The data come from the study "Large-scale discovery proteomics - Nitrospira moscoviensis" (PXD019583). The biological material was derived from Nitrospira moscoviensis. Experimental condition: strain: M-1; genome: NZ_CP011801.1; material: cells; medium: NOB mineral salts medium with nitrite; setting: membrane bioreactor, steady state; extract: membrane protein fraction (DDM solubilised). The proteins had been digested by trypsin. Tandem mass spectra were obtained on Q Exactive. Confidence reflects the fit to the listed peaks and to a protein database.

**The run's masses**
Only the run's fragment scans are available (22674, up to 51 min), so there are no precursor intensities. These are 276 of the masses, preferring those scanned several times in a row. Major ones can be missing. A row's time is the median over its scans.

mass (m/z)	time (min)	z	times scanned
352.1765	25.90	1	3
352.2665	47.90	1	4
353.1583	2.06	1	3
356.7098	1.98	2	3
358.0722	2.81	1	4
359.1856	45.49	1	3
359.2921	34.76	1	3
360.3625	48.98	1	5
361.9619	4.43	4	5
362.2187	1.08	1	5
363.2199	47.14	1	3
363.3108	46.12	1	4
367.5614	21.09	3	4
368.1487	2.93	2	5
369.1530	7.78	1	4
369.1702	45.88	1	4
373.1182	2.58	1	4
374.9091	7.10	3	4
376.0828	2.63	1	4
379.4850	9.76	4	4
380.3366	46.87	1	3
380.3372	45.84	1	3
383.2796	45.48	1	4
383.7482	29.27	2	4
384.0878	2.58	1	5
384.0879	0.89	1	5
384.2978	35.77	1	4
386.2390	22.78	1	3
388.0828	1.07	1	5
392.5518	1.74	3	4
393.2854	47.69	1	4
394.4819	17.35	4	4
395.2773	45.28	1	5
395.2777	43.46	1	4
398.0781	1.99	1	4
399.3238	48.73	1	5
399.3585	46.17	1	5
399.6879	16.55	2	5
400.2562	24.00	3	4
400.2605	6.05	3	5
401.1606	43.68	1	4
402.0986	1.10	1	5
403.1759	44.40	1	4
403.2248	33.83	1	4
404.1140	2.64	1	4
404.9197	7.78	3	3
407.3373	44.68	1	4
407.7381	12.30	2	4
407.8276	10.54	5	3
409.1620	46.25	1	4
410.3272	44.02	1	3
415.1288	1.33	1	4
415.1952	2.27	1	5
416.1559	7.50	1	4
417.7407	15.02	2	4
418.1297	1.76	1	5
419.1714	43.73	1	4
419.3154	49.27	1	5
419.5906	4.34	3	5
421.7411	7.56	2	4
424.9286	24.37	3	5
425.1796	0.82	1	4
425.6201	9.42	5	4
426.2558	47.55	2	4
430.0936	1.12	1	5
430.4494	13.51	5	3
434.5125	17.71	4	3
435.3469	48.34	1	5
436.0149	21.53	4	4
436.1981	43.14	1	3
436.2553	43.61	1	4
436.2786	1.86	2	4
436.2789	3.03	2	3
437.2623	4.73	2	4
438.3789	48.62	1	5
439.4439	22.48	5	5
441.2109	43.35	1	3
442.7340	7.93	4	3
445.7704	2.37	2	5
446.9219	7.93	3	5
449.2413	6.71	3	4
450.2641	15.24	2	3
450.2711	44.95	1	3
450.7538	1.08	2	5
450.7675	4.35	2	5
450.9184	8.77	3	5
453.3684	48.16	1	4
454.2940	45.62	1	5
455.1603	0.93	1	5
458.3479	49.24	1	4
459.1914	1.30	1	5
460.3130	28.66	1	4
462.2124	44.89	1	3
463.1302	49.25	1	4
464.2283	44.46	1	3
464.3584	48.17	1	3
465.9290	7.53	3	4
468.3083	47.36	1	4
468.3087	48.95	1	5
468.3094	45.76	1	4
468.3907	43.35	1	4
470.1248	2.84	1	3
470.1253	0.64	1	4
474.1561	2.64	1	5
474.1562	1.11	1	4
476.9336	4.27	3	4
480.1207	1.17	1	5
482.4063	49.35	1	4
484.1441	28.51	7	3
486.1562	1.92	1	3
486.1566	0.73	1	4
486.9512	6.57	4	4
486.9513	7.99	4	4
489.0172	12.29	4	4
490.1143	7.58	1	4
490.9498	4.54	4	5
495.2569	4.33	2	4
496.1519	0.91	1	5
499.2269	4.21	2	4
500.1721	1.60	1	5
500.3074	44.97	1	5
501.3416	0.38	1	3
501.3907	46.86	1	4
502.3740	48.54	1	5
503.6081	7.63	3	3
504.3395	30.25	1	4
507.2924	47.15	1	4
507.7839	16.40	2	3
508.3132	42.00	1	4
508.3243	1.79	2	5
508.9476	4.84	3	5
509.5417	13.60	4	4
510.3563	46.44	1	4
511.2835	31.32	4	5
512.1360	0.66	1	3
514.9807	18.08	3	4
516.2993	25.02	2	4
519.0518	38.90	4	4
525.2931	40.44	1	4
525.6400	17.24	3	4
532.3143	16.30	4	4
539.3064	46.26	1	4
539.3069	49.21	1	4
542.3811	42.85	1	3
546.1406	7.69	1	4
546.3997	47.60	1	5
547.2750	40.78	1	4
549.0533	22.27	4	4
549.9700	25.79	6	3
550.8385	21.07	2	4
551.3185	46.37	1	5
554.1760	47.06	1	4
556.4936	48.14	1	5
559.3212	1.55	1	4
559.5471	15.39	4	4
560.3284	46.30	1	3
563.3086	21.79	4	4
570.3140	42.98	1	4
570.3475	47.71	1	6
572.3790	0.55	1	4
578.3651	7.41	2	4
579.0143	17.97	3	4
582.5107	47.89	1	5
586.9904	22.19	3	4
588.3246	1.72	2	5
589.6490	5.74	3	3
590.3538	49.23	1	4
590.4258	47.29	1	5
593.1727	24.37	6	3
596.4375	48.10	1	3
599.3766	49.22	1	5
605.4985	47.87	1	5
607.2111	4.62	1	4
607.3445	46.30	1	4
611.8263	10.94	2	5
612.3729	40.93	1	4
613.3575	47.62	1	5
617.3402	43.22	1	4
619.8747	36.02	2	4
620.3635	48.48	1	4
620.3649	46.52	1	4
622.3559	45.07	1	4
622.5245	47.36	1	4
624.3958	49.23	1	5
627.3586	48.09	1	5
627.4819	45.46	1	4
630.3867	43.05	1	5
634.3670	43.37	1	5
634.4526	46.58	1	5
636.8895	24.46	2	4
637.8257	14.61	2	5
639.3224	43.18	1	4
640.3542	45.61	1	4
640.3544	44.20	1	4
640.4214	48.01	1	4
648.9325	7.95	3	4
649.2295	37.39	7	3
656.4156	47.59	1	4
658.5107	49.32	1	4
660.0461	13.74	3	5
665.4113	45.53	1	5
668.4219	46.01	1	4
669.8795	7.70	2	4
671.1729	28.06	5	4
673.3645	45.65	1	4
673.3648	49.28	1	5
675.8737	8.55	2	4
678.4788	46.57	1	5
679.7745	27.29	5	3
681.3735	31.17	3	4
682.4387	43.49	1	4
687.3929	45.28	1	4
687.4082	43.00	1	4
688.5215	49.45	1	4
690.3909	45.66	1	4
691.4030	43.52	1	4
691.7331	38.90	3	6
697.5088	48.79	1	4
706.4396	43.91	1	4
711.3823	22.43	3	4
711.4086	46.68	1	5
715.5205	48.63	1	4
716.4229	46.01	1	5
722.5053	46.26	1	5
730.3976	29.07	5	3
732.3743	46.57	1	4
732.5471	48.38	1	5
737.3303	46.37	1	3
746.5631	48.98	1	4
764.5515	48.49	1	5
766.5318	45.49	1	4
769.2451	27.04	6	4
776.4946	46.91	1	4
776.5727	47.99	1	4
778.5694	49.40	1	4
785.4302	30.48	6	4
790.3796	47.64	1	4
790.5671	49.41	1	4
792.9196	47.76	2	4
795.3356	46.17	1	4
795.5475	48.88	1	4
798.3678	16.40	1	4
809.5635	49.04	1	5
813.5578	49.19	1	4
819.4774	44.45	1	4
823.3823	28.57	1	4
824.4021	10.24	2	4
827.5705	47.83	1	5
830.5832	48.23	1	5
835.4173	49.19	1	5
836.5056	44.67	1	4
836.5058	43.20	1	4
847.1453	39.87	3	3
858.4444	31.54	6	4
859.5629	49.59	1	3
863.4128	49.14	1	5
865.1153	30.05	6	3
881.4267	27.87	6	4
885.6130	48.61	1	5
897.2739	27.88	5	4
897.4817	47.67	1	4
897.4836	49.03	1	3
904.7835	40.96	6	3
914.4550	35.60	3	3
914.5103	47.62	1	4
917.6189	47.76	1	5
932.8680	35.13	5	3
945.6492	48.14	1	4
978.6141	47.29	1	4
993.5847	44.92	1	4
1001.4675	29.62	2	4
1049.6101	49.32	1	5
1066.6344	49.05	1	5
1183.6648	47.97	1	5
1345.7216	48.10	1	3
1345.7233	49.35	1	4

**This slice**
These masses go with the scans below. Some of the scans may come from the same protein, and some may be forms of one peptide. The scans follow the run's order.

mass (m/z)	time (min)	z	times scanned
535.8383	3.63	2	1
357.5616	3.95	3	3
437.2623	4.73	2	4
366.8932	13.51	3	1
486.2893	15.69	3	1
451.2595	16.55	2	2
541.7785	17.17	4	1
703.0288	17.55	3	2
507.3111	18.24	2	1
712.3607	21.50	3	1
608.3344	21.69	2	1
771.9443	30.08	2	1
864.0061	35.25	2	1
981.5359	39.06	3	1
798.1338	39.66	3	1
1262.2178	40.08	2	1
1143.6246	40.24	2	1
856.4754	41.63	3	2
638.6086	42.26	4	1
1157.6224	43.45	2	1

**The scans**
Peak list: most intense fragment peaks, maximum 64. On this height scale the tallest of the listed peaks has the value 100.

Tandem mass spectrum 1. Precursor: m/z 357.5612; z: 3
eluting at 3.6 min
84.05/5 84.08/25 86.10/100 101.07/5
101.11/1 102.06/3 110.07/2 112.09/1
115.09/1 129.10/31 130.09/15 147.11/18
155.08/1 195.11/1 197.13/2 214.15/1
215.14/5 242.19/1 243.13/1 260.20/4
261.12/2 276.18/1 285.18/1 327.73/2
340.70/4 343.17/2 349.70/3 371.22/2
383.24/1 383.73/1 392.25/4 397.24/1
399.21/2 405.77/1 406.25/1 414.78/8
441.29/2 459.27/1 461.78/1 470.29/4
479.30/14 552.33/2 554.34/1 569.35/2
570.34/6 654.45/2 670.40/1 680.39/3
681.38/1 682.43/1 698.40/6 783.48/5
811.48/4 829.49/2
Sequence: IEGRVKQIK - probable
Protein: Chaperonin GroEL (groEL, A0A0K2G9S5)
Annotation:
84.05	Imm-E-H2O
84.08	Imm-K-NH3
86.10	Imm-L/I
101.07	Imm-Q
101.11	Imm-K
102.06	Imm-E
112.09	Imm-R-NH3
129.10	y1-H2O
130.09	y1-NH3
147.11	y1
215.14	a2
242.19	y2-H2O
243.13	b2
260.20	y2
343.17	int EGR
397.24	b7-H2O^2
406.25	b7^2
414.78	y7^2
441.29	int GRVK
470.29	y8-H2O^2
479.30	y8^2
783.48	a7
811.48	b7

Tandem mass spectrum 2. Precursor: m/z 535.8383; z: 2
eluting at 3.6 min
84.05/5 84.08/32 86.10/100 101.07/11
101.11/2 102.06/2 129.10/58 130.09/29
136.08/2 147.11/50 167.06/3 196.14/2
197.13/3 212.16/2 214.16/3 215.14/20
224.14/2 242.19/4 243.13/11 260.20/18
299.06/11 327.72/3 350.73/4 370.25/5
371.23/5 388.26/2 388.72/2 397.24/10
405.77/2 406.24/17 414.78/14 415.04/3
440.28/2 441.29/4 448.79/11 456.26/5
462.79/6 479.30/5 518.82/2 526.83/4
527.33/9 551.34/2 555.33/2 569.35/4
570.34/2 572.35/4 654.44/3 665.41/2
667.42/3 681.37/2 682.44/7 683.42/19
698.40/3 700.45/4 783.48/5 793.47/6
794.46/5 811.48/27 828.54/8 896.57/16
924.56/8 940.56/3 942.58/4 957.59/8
Same neutral mass as scan 1, at another charge and at about the same time. The peaks in common include that scan's b2, b7, b7^2, y1, y2, y7^2 and y8^2.
Sequence: IEGRVKQIK - confident
Protein: Chaperonin GroEL (groEL, A0A0K2G9S5)
Annotation:
84.05	Imm-E-H2O
84.08	Imm-K-NH3
86.10	Imm-L/I
101.07	Imm-Q
101.11	Imm-K
102.06	Imm-E
129.10	y1-H2O
130.09	y1-NH3
147.11	y1
215.14	a2
242.19	y2-H2O
243.13	b2
260.20	y2
370.25	y3-H2O
371.23	y3-NH3
388.26	y3
397.24	b7-H2O^2
406.24	b7^2
414.78	y7^2
441.29	int GRVK
456.26	b4
462.79	b8^2
479.30	y8^2
526.83	p-H2O^2
527.33	p-NH3^2
555.33	b5
665.41	b6-H2O
683.42	b6
783.48	a7
793.47	b7-H2O
794.46	b7-NH3
811.48	b7
828.54	y7
896.57	a8
924.56	b8
940.56	y8-NH3
957.59	y8

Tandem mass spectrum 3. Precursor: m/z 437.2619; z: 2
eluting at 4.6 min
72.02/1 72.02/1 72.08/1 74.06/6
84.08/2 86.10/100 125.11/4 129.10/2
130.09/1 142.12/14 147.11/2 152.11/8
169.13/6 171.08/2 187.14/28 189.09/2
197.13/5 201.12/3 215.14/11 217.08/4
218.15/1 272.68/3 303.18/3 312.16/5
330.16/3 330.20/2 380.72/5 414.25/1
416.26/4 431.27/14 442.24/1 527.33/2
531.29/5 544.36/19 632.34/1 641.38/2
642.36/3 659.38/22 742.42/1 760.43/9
Sequence: LTDLGRAK - confident
Protein: Chaperonin GroEL (groEL, A0A0K2G9S5)
Annotation:
74.06	Imm-T
84.08	Imm-K-NH3
86.10	Imm-L/I
129.10	y1-H2O
130.09	y1-NH3
147.11	y1
187.14	a2
189.09	int TD-CO
197.13	b2-H2O
201.12	y2-NH3
215.14	b2
217.08	int TD
218.15	y2
272.68	y5^2
312.16	b3-H2O
330.16	b3
330.20	y6^2
380.72	y7^2
414.25	y4-NH3
431.27	y4
442.24	int DLGR
527.33	y5-NH3
544.36	y5
641.38	y6-H2O
642.36	y6-NH3
659.38	y6
742.42	y7-H2O
760.43	y7

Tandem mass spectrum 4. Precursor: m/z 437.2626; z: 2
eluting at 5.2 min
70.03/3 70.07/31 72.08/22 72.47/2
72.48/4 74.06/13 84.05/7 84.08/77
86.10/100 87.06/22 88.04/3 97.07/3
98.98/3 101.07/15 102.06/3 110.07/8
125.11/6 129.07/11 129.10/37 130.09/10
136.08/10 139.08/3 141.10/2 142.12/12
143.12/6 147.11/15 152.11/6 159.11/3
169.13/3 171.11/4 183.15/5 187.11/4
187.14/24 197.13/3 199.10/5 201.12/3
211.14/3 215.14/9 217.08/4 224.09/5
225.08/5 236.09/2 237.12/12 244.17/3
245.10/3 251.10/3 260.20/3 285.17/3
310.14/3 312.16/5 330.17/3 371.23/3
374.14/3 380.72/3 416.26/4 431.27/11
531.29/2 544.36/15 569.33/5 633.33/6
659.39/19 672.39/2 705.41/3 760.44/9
Same precursor as scan 3. Recurring here: that scan's b2, b3, y1, y4, y5, y6, y7 and y7^2.
Sequence: LTDLGRAK - probable
Protein: Chaperonin GroEL (groEL, A0A0K2G9S5)
Annotation:
74.06	Imm-T
84.08	Imm-K-NH3
86.10	Imm-L/I
88.04	Imm-D
129.10	y1-H2O
130.09	y1-NH3
147.11	y1
187.14	a2
197.13	b2-H2O
201.12	y2-NH3
215.14	b2
285.17	int GRA
312.16	b3-H2O
330.17	b3
380.72	y7^2
431.27	y4
544.36	y5
659.39	y6
760.44	y7

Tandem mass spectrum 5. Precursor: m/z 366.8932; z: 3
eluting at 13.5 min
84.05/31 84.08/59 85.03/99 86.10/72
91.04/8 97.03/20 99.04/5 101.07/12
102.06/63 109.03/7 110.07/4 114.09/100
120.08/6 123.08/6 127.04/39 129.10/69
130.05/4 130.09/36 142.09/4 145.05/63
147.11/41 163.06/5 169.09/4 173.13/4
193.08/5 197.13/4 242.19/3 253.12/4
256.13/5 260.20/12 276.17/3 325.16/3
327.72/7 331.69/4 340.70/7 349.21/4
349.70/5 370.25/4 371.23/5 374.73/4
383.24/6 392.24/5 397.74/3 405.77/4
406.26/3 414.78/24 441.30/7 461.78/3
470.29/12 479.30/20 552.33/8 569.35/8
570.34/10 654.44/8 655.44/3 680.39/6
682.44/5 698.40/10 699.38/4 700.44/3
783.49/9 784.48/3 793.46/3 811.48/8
Relative to scan 2, this peptide measures about 28.00 Da heavier. The peaks in common include scan 2's y1, y2, y7^2 and y8^2.
Sequence: [Formyl]-IEGRVKQIK - probable
Protein: Chaperonin GroEL (groEL, A0A0K2G9S5)
Annotation:
84.05	Imm-E-H2O
84.08	Imm-K-NH3
86.10	Imm-L/I
101.07	Imm-Q
102.06	Imm-E
114.09	a1
129.10	y1-H2O
130.09	y1-NH3
142.09	b1
147.11	y1
242.19	y2-H2O
253.12	b2-H2O
260.20	y2
370.25	y3-H2O
371.23	y3-NH3
406.26	y7-NH3^2
414.78	y7^2
470.29	y8-H2O^2
479.30	y8^2

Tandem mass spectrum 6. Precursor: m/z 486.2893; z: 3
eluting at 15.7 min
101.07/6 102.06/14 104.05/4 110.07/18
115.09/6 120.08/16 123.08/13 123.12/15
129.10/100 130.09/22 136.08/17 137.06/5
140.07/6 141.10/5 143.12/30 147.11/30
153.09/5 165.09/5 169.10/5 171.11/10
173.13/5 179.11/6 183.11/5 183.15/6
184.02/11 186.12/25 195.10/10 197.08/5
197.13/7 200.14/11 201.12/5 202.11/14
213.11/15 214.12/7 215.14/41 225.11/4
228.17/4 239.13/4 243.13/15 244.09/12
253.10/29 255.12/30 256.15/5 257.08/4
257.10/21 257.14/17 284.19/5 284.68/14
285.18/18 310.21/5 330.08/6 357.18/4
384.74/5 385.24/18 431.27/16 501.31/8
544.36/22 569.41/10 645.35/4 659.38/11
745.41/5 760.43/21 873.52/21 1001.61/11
Compared with scan 4, the neutral mass is about 583.34 Da heavier. Recurring here: scan 4's y1, y4, y5, y6 and y7.
Sequence: LENVKLTDLGRAK - confident
Protein: Chaperonin GroEL (groEL, A0A0K2G9S5)
Annotation:
102.06	Imm-E
129.10	y1-H2O
130.09	y1-NH3
147.11	y1
200.14	y2-H2O
201.12	y2-NH3
215.14	a2
243.13	b2
357.18	b3
431.27	y4
501.31	y9^2
544.36	y5
659.38	y6
760.43	y7
873.52	y8
1001.61	y9

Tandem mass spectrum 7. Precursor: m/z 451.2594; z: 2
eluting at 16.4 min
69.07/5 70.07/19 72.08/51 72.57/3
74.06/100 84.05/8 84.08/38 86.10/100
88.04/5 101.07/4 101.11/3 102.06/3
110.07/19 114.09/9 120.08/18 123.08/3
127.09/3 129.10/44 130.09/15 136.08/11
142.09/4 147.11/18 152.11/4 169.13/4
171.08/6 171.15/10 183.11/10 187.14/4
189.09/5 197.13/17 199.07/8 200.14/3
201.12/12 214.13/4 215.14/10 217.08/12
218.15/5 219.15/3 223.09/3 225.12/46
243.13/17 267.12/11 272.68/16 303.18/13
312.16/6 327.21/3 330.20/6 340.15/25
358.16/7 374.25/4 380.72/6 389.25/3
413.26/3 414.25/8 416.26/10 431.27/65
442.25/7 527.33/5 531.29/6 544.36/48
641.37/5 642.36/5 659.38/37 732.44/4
Compared with scan 4, the neutral mass is about 27.99 Da heavier. Recurring here: scan 4's y1, y4, y5, y6 and y7^2. Shifted by that mass: that scan's b2 to 243.13, b3 to 358.16.
Sequence: [Formyl]-LTDLGRAK - probable
Protein: Chaperonin GroEL (groEL, A0A0K2G9S5)
Annotation:
74.06	Imm-T
84.08	Imm-K-NH3
86.10	Imm-L/I
88.04	Imm-D
101.11	Imm-K
114.09	a1
129.10	y1-H2O
130.09	y1-NH3
142.09	b1
147.11	y1
189.09	int TD-CO
199.07	int TD-H2O
200.14	y2-H2O
201.12	y2-NH3
214.13	int GR
215.14	a2
217.08	int TD
218.15	y2
225.12	b2-H2O
243.13	b2
272.68	y5^2
327.21	int LGR
330.20	y6^2
340.15	b3-H2O
358.16	b3
374.25	y3
380.72	y7^2
413.26	y4-H2O
414.25	y4-NH3
431.27	y4
442.25	p-H2O^2
527.33	y5-NH3
544.36	y5
641.37	y6-H2O
642.36	y6-NH3
659.38	y6

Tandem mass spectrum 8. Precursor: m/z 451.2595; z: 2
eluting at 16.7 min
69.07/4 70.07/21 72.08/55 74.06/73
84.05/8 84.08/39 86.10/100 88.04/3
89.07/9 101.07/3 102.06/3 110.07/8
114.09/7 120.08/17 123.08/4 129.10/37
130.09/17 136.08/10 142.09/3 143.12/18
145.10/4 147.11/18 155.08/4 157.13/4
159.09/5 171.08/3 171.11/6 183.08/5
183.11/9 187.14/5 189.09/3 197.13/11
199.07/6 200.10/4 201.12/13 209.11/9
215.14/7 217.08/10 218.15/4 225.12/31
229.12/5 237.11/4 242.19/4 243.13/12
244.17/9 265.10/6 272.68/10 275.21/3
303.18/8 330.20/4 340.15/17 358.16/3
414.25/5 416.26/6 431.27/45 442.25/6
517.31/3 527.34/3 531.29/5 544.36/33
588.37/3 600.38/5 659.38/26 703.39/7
The same precursor as scan 7 and at about the same time. Shared peaks include scan 7's b3, y1, y2, y4, y5, y5^2, y6 and y6^2.
Sequence: [Formyl]-LTDLGRAK - probable
Protein: Chaperonin GroEL (groEL, A0A0K2G9S5)
Annotation:
74.06	Imm-T
84.08	Imm-K-NH3
86.10	Imm-L/I
88.04	Imm-D
114.09	a1
129.10	y1-H2O
130.09	y1-NH3
142.09	b1
143.12	int LG-CO
147.11	y1
171.11	int LG
189.09	int TD-CO
199.07	int TD-H2O
201.12	y2-NH3
215.14	a2
217.08	int TD
218.15	y2
225.12	b2-H2O
229.12	int DL
243.13	b2
272.68	y5^2
330.20	y6^2
340.15	b3-H2O
358.16	b3
414.25	y4-NH3
431.27	y4
442.25	p-H2O^2
527.34	y5-NH3
544.36	y5
659.38	y6

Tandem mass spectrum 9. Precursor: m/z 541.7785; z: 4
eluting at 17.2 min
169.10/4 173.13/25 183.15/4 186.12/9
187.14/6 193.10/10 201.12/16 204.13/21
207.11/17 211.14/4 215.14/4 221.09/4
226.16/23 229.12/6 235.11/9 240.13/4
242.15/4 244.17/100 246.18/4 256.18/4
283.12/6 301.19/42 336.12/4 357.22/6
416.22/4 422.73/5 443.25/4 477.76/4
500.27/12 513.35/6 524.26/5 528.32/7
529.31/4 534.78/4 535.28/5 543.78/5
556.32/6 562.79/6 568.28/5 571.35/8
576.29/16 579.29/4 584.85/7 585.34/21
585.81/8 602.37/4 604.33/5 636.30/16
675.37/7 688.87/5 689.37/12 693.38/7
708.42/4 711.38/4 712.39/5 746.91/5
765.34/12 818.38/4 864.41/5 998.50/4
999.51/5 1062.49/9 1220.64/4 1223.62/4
Sequence: RVTIDK[Carbamidomethyl]DNSTIVEGYGDPK - possible; alternatively RVTIDKD[Carbamidomethyl]NSTIVEGYGDPK - unlikely
Protein: Chaperonin GroEL (groEL, A0A0K2G9S5), if the peptide is right
Annotation, taking the likeliest candidate:
226.16	y2-H2O
244.17	y2
256.18	b2
336.12	int YGD
357.22	b3
416.22	y4
443.25	b7^2
500.27	b8^2
534.78	b9-H2O^2
535.28	b9-H2O^2 isotope
543.78	b9^2
579.29	y5
585.34	b5
636.30	y6
765.34	y7
864.41	y8
999.51	b8

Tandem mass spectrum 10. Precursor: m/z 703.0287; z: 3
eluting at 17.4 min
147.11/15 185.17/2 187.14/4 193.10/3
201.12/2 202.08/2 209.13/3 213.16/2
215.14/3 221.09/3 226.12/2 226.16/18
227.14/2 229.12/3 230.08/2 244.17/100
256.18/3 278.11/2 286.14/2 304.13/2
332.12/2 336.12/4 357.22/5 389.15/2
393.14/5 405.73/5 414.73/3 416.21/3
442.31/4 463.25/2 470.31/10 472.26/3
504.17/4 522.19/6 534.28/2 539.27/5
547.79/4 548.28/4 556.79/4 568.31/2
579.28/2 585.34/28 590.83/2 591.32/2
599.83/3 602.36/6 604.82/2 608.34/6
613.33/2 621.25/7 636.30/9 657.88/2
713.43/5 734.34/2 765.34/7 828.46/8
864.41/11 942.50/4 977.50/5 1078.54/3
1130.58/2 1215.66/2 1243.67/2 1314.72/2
Sequence: RVTIDKDNSTIVEGYGDPK - confident
Protein: Chaperonin GroEL (groEL, A0A0K2G9S5)
Annotation:
147.11	y1
185.17	int IV-CO
187.14	int TI-CO
193.10	int GY-CO
201.12	int VT
202.08	int NS
213.16	int IV
215.14	int TI
221.09	int GY
226.16	y2-H2O
227.14	y2-NH3
229.12	int ID
230.08	int DN
244.17	y2
256.18	b2
278.11	int GYG
286.14	int VEG
336.12	int YGD
357.22	b3
393.14	int GYGD
405.73	b7-H2O^2
414.73	b7^2
416.21	y4
442.31	a4
463.25	b8-NH3^2
470.31	b4
556.79	b10-H2O^2
568.31	b5-NH3
579.28	y5
585.34	b5
613.33	b11-H2O^2
636.30	y6
713.43	b6
765.34	y7
828.46	b7
864.41	y8
942.50	b8
977.50	y9
1078.54	y10
1130.58	b10
1243.67	b11

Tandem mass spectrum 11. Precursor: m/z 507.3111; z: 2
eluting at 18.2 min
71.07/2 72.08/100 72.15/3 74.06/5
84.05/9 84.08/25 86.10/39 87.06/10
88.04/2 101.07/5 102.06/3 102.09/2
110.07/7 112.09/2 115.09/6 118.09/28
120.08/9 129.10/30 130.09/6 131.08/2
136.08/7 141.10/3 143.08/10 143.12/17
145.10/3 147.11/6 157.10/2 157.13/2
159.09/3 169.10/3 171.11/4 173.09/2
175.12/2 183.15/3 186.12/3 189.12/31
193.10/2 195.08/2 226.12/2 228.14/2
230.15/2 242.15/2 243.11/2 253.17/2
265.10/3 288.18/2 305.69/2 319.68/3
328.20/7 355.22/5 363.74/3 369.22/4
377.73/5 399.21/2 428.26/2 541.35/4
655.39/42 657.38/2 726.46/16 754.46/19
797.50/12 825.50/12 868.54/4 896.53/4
Sequence: LRGTLNVAAV - confident
Protein: Chaperonin GroEL (groEL, A0A0K2G9S5)
Annotation:
72.08	Imm-V
74.06	Imm-T
86.10	Imm-L/I
87.06	Imm-N
112.09	Imm-R-NH3
115.09	int AA-CO
118.09	y1
143.08	int AA
171.11	y2-H2O
189.12	y2
228.14	int LN
242.15	y3-H2O
253.17	b2-NH3
319.68	b6-NH3^2
328.20	b6^2
369.22	b7-NH3^2
377.73	b7^2
428.26	b4
541.35	b5
655.39	b6
726.46	a7
754.46	b7
797.50	a8
825.50	b8
868.54	a9
896.53	b9

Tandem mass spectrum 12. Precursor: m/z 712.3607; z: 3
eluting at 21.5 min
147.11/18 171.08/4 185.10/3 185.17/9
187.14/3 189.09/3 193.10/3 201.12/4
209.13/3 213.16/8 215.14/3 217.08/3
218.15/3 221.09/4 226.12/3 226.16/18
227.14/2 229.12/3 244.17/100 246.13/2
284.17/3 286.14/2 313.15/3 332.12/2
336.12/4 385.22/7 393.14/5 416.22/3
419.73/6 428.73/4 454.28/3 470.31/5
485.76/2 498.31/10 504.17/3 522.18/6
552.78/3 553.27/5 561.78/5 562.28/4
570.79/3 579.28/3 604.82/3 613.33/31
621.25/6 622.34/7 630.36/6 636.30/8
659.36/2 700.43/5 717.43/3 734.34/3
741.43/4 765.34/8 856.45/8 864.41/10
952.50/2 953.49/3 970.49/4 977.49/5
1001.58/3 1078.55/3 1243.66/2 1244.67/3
Relative to scan 10, the neutral mass is about 28.00 Da heavier. The peaks in common include scan 10's y2, y4, y5, y6, y7, y8, y9 and y10. Shifted by that mass: scan 10's b3 to 385.22, b4 to 498.31, b5 to 613.33, b6 to 741.43, b7 to 856.45.
Sequence: [Formyl]-RVTIDKDNSTIVEGYGDPK - probable
Protein: Chaperonin GroEL (groEL, A0A0K2G9S5)
Annotation:
147.11	y1
171.08	int ST-H2O
185.10	b1
185.17	int IV-CO
187.14	int TI-CO
189.09	int ST
193.10	int GY-CO
201.12	int VT
213.16	int IV
215.14	int TI
221.09	int GY
226.16	y2-H2O
227.14	y2-NH3
229.12	int ID
244.17	y2
286.14	int VEG
336.12	int YGD
385.22	b3
393.14	int GYGD
416.22	y4
419.73	b7-H2O^2
428.73	b7^2
470.31	a4
485.76	b8^2
498.31	b4
570.79	b10-H2O^2
579.28	y5
613.33	b5
636.30	y6
741.43	b6
765.34	y7
856.45	b7
864.41	y8
952.50	b8-H2O
970.49	b8
977.49	y9
1078.55	y10

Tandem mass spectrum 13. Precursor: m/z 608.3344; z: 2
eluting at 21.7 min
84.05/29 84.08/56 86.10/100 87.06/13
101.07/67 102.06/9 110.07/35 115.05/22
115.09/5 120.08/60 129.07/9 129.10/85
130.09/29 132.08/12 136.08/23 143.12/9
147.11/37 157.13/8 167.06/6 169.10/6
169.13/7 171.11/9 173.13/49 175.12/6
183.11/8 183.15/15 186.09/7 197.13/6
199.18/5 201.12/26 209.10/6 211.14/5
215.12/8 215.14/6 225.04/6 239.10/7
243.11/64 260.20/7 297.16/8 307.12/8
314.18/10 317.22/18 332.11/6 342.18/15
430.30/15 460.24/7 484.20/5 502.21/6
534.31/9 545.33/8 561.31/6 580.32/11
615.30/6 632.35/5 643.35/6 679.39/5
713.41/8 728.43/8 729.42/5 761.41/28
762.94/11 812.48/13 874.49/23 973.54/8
Sequence: GGQVISEDLGIK - confident
Protein: Chaperonin GroEL (groEL, A0A0K2G9S5)
Annotation:
84.05	Imm-E-H2O
84.08	Imm-K-NH3
86.10	Imm-L/I
87.06	a2
101.07	Imm-Q
102.06	Imm-E
115.05	b2
129.10	y1-H2O
130.09	y1-NH3
147.11	y1
215.12	a3
243.11	b3
260.20	y2
314.18	a4
317.22	y3
332.11	int SED
342.18	b4
430.30	y4
545.33	y5
761.41	y7
874.49	y8

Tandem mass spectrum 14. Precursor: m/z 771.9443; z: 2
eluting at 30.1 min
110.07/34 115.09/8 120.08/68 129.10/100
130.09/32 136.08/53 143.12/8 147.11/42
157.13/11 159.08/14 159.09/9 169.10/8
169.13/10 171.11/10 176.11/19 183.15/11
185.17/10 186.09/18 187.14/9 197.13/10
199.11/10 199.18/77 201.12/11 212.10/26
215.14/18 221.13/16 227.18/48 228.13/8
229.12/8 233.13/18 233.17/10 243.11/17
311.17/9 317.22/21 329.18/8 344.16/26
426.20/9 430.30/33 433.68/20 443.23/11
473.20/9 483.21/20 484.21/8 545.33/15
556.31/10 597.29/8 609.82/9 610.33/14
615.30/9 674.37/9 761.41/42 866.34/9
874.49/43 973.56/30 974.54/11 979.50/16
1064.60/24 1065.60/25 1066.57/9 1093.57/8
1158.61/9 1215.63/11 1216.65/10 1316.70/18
Compared with scan 13, the neutral mass is about 327.22 Da heavier. The peaks in common include that scan's y1, y3, y4, y5, y7 and y8.
Sequence: ILTGGQVISEDLGIK - confident
Protein: Chaperonin GroEL (groEL, A0A0K2G9S5)
Annotation:
129.10	y1-H2O
130.09	y1-NH3
147.11	y1
199.18	a2
227.18	b2
243.11	int GGQ
317.22	y3
329.18	int LTGG
344.16	int TGGQ
430.30	y4
545.33	y5
674.37	y6
761.41	y7
874.49	y8
973.56	y9
1316.70	y13

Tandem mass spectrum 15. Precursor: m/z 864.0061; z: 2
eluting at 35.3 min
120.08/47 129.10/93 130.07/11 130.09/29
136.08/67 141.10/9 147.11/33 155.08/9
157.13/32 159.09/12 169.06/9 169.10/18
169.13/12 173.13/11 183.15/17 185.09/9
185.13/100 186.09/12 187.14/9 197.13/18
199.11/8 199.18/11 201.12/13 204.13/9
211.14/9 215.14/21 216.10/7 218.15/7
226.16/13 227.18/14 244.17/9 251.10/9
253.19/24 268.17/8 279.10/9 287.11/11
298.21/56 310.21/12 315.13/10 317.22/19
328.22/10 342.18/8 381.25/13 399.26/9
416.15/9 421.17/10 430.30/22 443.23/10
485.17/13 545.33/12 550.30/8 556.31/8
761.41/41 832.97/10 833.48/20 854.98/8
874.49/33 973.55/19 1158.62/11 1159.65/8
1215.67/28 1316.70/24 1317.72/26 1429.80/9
Against scan 14, this peptide measures about 184.12 Da heavier. Recurring here: that scan's y1, y3, y4, y5, y7, y8, y9 and y13.
Sequence: IAILTGGQVISEDLGIK - confident
Protein: Chaperonin GroEL (groEL, A0A0K2G9S5)
Annotation:
129.10	y1-H2O
130.09	y1-NH3
147.11	y1
157.13	a2
185.13	b2
216.10	int TGG
298.21	b3
310.21	int ILT-H2O
317.22	y3
328.22	int ILT
342.18	int GGQV
399.26	int AILT
430.30	y4
545.33	y5
761.41	y7
874.49	y8
973.55	y9
1215.67	y12
1316.70	y13
1429.80	y14

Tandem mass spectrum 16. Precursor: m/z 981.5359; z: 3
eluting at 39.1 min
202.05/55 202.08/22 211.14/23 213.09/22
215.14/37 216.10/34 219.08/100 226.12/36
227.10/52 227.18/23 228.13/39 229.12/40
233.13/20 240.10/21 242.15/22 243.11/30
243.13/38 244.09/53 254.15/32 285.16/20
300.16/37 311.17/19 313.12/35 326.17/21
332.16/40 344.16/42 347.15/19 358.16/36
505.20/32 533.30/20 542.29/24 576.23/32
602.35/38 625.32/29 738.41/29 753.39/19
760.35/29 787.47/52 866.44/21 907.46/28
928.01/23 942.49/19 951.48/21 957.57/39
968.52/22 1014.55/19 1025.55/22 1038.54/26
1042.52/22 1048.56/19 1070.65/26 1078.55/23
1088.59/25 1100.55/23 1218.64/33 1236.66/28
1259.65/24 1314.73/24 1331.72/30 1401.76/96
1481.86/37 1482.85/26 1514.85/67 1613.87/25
Sequence: AM[Oxidation]LEDIAILTGGQVISEDLGIK[Carbamidomethyl]LENVK - possible
Protein: Chaperonin GroEL (groEL, A0A0K2G9S5), if the peptide is right
Annotation:
216.10	int TGG
219.08	b2
243.11	int GGQ
285.16	int GQV
300.16	int DIA
332.16	b3
344.16	int TGGQ
358.16	int LED
505.20	int M[Oxidation]LED
576.23	b5
602.35	y5
625.32	b6-CH4SO
760.35	b7
787.47	y6
957.57	y8
968.52	b9-H2O
1070.65	y9
1314.73	y11
1401.76	y12
1514.85	y13

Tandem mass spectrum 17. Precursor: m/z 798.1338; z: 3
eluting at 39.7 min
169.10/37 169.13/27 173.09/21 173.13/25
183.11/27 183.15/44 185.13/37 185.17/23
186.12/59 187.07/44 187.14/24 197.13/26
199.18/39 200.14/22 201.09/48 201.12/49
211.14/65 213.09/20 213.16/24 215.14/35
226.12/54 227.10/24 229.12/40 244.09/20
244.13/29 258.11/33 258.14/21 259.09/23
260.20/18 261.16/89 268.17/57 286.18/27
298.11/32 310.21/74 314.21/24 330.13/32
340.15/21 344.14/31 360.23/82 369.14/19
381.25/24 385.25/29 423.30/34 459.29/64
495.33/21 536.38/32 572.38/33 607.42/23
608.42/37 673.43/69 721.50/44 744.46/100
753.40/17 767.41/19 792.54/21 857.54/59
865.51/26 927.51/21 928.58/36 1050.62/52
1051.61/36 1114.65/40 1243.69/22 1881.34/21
Sequence: GKPLVIIAEEVEGEALATLVVNK - confident
Protein: Chaperonin GroEL (groEL, A0A0K2G9S5)
Annotation:
169.10	b2-NH3
186.12	b2
244.13	y2-NH3
258.11	int GEA
261.16	y2
268.17	int LAT-H2O
286.18	int LAT
310.21	int PLV
314.21	int TLV
330.13	int AEE
360.23	y3
385.25	int ATLV
423.30	int PLVI
459.29	y4
495.33	b5
536.38	int PLVII
572.38	y5
607.42	int PLVIIA
608.42	b6
673.43	y6
721.50	b7
744.46	y7
792.54	b8
857.54	y8
928.58	y9
1050.62	b10
1114.65	y11
1243.69	y12

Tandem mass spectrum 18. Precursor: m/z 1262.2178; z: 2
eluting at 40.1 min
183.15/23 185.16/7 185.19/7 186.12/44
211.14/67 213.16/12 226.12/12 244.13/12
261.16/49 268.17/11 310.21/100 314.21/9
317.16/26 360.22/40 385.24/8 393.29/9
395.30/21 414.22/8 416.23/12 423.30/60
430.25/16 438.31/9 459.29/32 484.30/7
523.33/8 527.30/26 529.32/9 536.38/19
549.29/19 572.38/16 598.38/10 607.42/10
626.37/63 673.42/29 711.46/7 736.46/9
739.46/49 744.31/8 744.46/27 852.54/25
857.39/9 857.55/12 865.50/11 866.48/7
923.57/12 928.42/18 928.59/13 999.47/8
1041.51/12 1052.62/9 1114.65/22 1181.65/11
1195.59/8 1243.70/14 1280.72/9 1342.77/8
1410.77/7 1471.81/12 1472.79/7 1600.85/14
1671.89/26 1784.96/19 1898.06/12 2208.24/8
Compared with scan 17, this peptide measures about 131.04 Da heavier. The peaks in common include that scan's y4, y5, y6, y7, y8, y9, y11 and y12. Shifted by that mass: scan 17's b2 to 317.16 (b3 here), b5 to 626.37 (b6 here), b6 to 739.46 (b7 here), b7 to 852.54 (b8 here), b8 to 923.57 (b9 here).
Sequence: MGKPLVIIAEEVEGEALATLVVNK - confident
Protein: Chaperonin GroEL (groEL, A0A0K2G9S5)
Annotation:
183.15	int PL-CO
185.16	int LV-CO
186.12	int GK
211.14	int PL
213.16	int LV
244.13	y2-NH3
261.16	y2
310.21	int PLV
314.21	int TLV
317.16	b3
360.22	y3
414.22	b4
423.30	int PLVI
438.31	int KPLV
459.29	y4
527.30	b5
536.38	int PLVII
572.38	y5
598.38	a6
607.42	int PLVIIA
626.37	b6
673.42	y6
711.46	a7
739.46	b7
744.46	y7
852.54	b8
857.55	y8
923.57	b9
928.59	y9
1052.62	b10
1114.65	y11
1181.65	b11
1243.70	y12
1280.72	b12
1342.77	y13
1471.81	y14
1600.85	y15
1671.89	y16
1784.96	y17
1898.06	y18

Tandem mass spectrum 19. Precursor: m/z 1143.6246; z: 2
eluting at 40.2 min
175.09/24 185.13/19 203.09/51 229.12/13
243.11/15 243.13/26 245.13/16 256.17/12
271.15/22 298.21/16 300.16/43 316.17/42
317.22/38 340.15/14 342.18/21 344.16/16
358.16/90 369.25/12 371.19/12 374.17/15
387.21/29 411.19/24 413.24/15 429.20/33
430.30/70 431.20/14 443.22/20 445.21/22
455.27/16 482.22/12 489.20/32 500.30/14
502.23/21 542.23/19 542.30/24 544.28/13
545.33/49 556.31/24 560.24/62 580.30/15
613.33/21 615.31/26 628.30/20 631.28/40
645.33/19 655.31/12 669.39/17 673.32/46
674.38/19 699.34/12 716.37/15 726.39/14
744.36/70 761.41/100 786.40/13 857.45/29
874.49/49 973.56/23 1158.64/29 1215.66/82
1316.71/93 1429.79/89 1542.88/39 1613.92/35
Against scan 15, the neutral mass is about 559.24 Da heavier. The peaks in common include scan 15's y4, y5, y7, y8, y9, y12, y13 and y14. Shifted by that mass: scan 15's b2 to 744.36 (b7 here), b3 to 857.45 (b8 here).
Sequence: AMLEDIAILTGGQVISEDLGIK - confident
Protein: Chaperonin GroEL (groEL, A0A0K2G9S5)
Annotation:
175.09	a2
185.13	int IA
203.09	b2
229.12	int DI
243.11	int GGQ
243.13	int LE
245.13	int ML
298.21	int IAI
300.16	int DIA
316.17	b3
317.22	y3
340.15	int LED-H2O
342.18	int GGQV
344.16	int TGGQ
358.16	int LED
374.17	int MLE
413.24	int DIAI
429.20	int EDIA
430.30	y4
445.21	b4
489.20	int MLED
542.23	b5-H2O
545.33	y5
560.24	b5
645.33	a6
655.31	b6-H2O
673.32	b6
674.38	y6
716.37	a7
744.36	b7
761.41	y7
857.45	b8
874.49	y8
973.56	y9
1158.64	y11
1215.66	y12
1316.71	y13
1429.79	y14
1542.88	y15
1613.92	y16

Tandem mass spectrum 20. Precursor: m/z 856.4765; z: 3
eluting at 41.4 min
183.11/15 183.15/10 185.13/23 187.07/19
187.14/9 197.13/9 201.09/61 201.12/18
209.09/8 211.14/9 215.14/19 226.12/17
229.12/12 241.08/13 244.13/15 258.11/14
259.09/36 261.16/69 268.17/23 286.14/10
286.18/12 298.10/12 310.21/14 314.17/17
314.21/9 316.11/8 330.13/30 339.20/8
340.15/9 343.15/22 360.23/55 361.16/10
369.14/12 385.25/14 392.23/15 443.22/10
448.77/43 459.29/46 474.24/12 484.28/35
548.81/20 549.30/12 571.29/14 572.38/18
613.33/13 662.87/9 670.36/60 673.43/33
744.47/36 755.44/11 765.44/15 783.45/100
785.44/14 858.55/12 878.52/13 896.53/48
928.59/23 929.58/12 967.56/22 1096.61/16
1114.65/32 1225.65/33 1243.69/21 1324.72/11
Compared with scan 18, the neutral mass is about 43.99 Da heavier. The peaks in common include that scan's y3, y4, y5, y6, y7, y9, y11 and y12. Shifted by that mass: scan 18's b3 to 361.16, b5 to 571.29, b6 to 670.36, b7 to 783.45, b8 to 896.53.
Sequence: [Formyl]-M[Oxidation]GKPLVIIAEEVEGEALATLVVNK - possible
Protein: Chaperonin GroEL (groEL, A0A0K2G9S5), if the peptide is right
Annotation:
183.15	int PL-CO
185.13	int IA
187.07	int EG
187.14	int TL-CO
197.13	int TL-H2O
201.09	int AE
201.12	int EV-CO
211.14	int PL
215.14	int TL
229.12	int EV
241.08	int EE-H2O
244.13	y2-NH3
258.11	int GEA
259.09	int EE
261.16	y2
268.17	int LAT-H2O
286.14	int VEG
286.18	int LAT
298.10	int EGE-H2O
310.21	int PLV
314.17	int IAE
314.21	int TLV
316.11	int EGE
330.13	int AEE
343.15	b3-H2O
360.23	y3
361.16	b3
385.25	int ATLV
392.23	b7^2
443.22	int IAEE
448.77	b8^2
459.29	y4
484.28	b9^2
548.81	b10^2
571.29	b5
572.38	y5
613.33	b11^2
662.87	b12^2
670.36	b6
673.43	y6
744.47	y7
765.44	b7-H2O
783.45	b7
878.52	b8-H2O
896.53	b8
928.59	y9
967.56	b9
1096.61	b10
1114.65	y11
1225.65	b11
1243.69	y12
1324.72	b12

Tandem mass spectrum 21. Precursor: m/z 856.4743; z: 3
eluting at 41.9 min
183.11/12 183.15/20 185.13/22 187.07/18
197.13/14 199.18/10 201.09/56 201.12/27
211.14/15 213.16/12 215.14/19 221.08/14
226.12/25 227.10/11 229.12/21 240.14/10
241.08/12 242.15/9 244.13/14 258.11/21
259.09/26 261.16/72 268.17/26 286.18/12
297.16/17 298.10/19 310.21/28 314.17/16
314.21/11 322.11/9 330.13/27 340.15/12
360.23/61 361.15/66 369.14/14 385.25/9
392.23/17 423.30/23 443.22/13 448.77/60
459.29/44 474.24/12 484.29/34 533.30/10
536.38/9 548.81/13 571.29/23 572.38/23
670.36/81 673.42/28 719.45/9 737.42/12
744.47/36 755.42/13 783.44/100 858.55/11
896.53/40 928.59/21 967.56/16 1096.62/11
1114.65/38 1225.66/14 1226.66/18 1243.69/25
Compared with scan 18, the neutral mass is about 43.98 Da heavier. The peaks in common include that scan's y3, y4, y5, y6, y7, y9, y11 and y12. Shifted by that mass: that scan's b3 to 361.15, b5 to 571.29, b6 to 670.36, b7 to 783.44, b8 to 896.53.
Sequence: [Formyl]-M[Oxidation]GKPLVIIAEEVEGEALATLVVNK - probable
Protein: Chaperonin GroEL (groEL, A0A0K2G9S5)
Annotation:
183.15	int PL-CO
185.13	int IA
187.07	int EG
197.13	int TL-H2O
201.09	int AE
201.12	int EV-CO
211.14	int PL
213.16	int LV
215.14	int TL
229.12	int EV
241.08	int EE-H2O
244.13	y2-NH3
258.11	int GEA
259.09	int EE
261.16	y2
268.17	int LAT-H2O
286.18	int LAT
297.16	b3-CH4SO
310.21	int PLV
314.17	int IAE
314.21	int TLV
330.13	int AEE
360.23	y3
361.15	b3
385.25	int ATLV
392.23	b7^2
423.30	int PLVI
443.22	int IAEE
448.77	b8^2
459.29	y4
484.29	b9^2
536.38	int PLVII
548.81	b10^2
571.29	b5
572.38	y5
670.36	b6
673.42	y6
719.45	b7-CH4SO
744.47	y7
783.44	b7
896.53	b8
928.59	y9
967.56	b9
1096.62	b10
1114.65	y11
1225.66	b11
1226.66	y12-NH3
1243.69	y12

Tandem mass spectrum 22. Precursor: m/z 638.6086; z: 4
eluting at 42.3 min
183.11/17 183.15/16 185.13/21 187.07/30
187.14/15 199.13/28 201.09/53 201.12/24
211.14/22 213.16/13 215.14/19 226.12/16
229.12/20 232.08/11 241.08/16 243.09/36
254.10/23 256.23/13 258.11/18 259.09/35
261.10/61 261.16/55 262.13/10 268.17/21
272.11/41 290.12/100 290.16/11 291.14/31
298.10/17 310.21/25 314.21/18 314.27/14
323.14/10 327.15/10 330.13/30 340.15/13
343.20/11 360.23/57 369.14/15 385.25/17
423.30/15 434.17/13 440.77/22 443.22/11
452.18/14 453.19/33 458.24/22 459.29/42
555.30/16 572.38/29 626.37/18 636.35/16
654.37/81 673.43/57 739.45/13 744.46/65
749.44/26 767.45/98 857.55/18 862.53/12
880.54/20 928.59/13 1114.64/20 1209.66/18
Relative to scan 21, the neutral mass is about 16.00 Da lighter. The peaks in common include scan 21's y2, y3, y4, y5, y6, y7 and y9. Moved by the same mass, divided by the ion's charge: that scan's b5 to 555.30, b6 to 654.37, b7 to 767.45, b8 to 880.54, b8^2 to 440.77.
Sequence: [Formyl]-MGKPLVIIAEEVEGEALATLVVNK - possible; alternatively MGK[Formyl]PLVIIAEEVEGEALATLVVNK - unlikely
Protein: Chaperonin GroEL (groEL, A0A0K2G9S5), if the peptide is right
Annotation, taking the likeliest candidate:
183.15	int PL-CO
185.13	int IA
187.07	int EG
187.14	int TL-CO
201.09	int AE
201.12	int EV-CO
211.14	int PL
213.16	int LV
215.14	int TL
229.12	int EV
241.08	int EE-H2O
258.11	int GEA
259.09	int EE
261.16	y2
310.21	int PLV
314.21	int TLV
327.15	b3-H2O
330.13	int AEE
343.20	y3-NH3
360.23	y3
385.25	int ATLV
423.30	int PLVI
440.77	b8^2
443.22	int IAEE
459.29	y4
555.30	b5
572.38	y5
636.35	b6-H2O
654.37	b6
673.43	y6
744.46	y7
749.44	b7-H2O
767.45	b7
857.55	y8
862.53	b8-H2O
880.54	b8
928.59	y9
1209.66	b11

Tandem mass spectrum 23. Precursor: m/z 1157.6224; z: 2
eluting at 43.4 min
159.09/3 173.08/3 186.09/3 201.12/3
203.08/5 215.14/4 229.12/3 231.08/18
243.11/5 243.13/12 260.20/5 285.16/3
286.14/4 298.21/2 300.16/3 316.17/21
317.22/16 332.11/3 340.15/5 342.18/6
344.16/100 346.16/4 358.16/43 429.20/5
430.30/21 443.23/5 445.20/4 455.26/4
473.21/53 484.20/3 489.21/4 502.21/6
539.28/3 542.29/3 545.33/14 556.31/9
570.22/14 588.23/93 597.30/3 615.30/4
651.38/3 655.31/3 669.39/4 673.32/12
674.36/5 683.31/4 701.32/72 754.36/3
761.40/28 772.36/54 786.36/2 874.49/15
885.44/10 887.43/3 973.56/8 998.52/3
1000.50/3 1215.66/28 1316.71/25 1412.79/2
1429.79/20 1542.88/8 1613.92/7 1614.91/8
Against scan 19, the neutral mass is about 28.00 Da heavier. Shared peaks include scan 19's y7, y8, y9, y12, y13, y14, y15 and y16. Shifted by that mass: scan 19's b2 to 231.08, b3 to 344.16, b4 to 473.21, b5 to 588.23, b6 to 701.32.
Sequence: [Formyl]-AMLEDIAILTGGQVISEDLGIK - probable
Protein: Chaperonin GroEL (groEL, A0A0K2G9S5)
Annotation:
186.09	int GQ
201.12	int IS
203.08	a2
215.14	int LT
229.12	int DI
231.08	b2
243.11	int GGQ
243.13	int LE
260.20	y2
285.16	int GQV
286.14	int DLG
298.21	int IAI
300.16	int DIA
316.17	a3
317.22	y3
332.11	int SED
340.15	int LED-H2O
342.18	int GGQV
344.16	b3
358.16	int LED
429.20	int EDIA
430.30	y4
445.20	int ISED
473.21	b4
545.33	y5
570.22	b5-H2O
588.23	b5
673.32	a6
683.31	b6-H2O
701.32	b6
761.40	y7
772.36	b7
874.49	y8
885.44	b8
973.56	y9
998.52	b9
1215.66	y12
1316.71	y13
1429.79	y14
1542.88	y15
1613.92	y16
1614.91	y16 isotope

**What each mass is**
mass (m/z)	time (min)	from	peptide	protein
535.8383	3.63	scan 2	IEGRVKQIK	groEL
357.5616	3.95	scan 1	IEGRVKQIK	groEL
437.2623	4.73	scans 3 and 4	LTDLGRAK	groEL
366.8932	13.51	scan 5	[Formyl]-IEGRVKQIK	groEL
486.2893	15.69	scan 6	LENVKLTDLGRAK	groEL
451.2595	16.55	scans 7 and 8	[Formyl]-LTDLGRAK	groEL
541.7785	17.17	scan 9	RVTIDK[Carbamidomethyl]DNSTIVEGYGDPK (uncertain)	groEL, if the peptide is right
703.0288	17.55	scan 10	RVTIDKDNSTIVEGYGDPK	groEL
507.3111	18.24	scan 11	LRGTLNVAAV	groEL
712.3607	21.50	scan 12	[Formyl]-RVTIDKDNSTIVEGYGDPK	groEL
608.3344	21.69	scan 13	GGQVISEDLGIK	groEL
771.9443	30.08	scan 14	ILTGGQVISEDLGIK	groEL
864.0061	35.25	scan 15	IAILTGGQVISEDLGIK	groEL
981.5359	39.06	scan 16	AM[Oxidation]LEDIAILTGGQVISEDLGIK[Carbamidomethyl]LENVK (only a guess)	groEL, if the peptide is right
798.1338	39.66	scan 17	GKPLVIIAEEVEGEALATLVVNK	groEL
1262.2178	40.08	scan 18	MGKPLVIIAEEVEGEALATLVVNK	groEL
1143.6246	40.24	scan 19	AMLEDIAILTGGQVISEDLGIK	groEL
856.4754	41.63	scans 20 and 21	[Formyl]-M[Oxidation]GKPLVIIAEEVEGEALATLVVNK	groEL
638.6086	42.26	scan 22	[Formyl]-MGKPLVIIAEEVEGEALATLVVNK (uncertain)	groEL, if the peptide is right
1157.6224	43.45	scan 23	[Formyl]-AMLEDIAILTGGQVISEDLGIK	groEL

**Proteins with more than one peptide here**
- Scans 1, 2, 3, 4, 5, 6, 7, 8, 10, 11, 12, 13, 14, 15, 17, 18, 19, 21 and 23: 11 peptides of Chaperonin GroEL (groEL, A0A0K2G9S5). These scans cover residues 242-275, 286-339 and 341-349 of its 545 residues. Scans 9, 16, 20 and 22 may belong here too.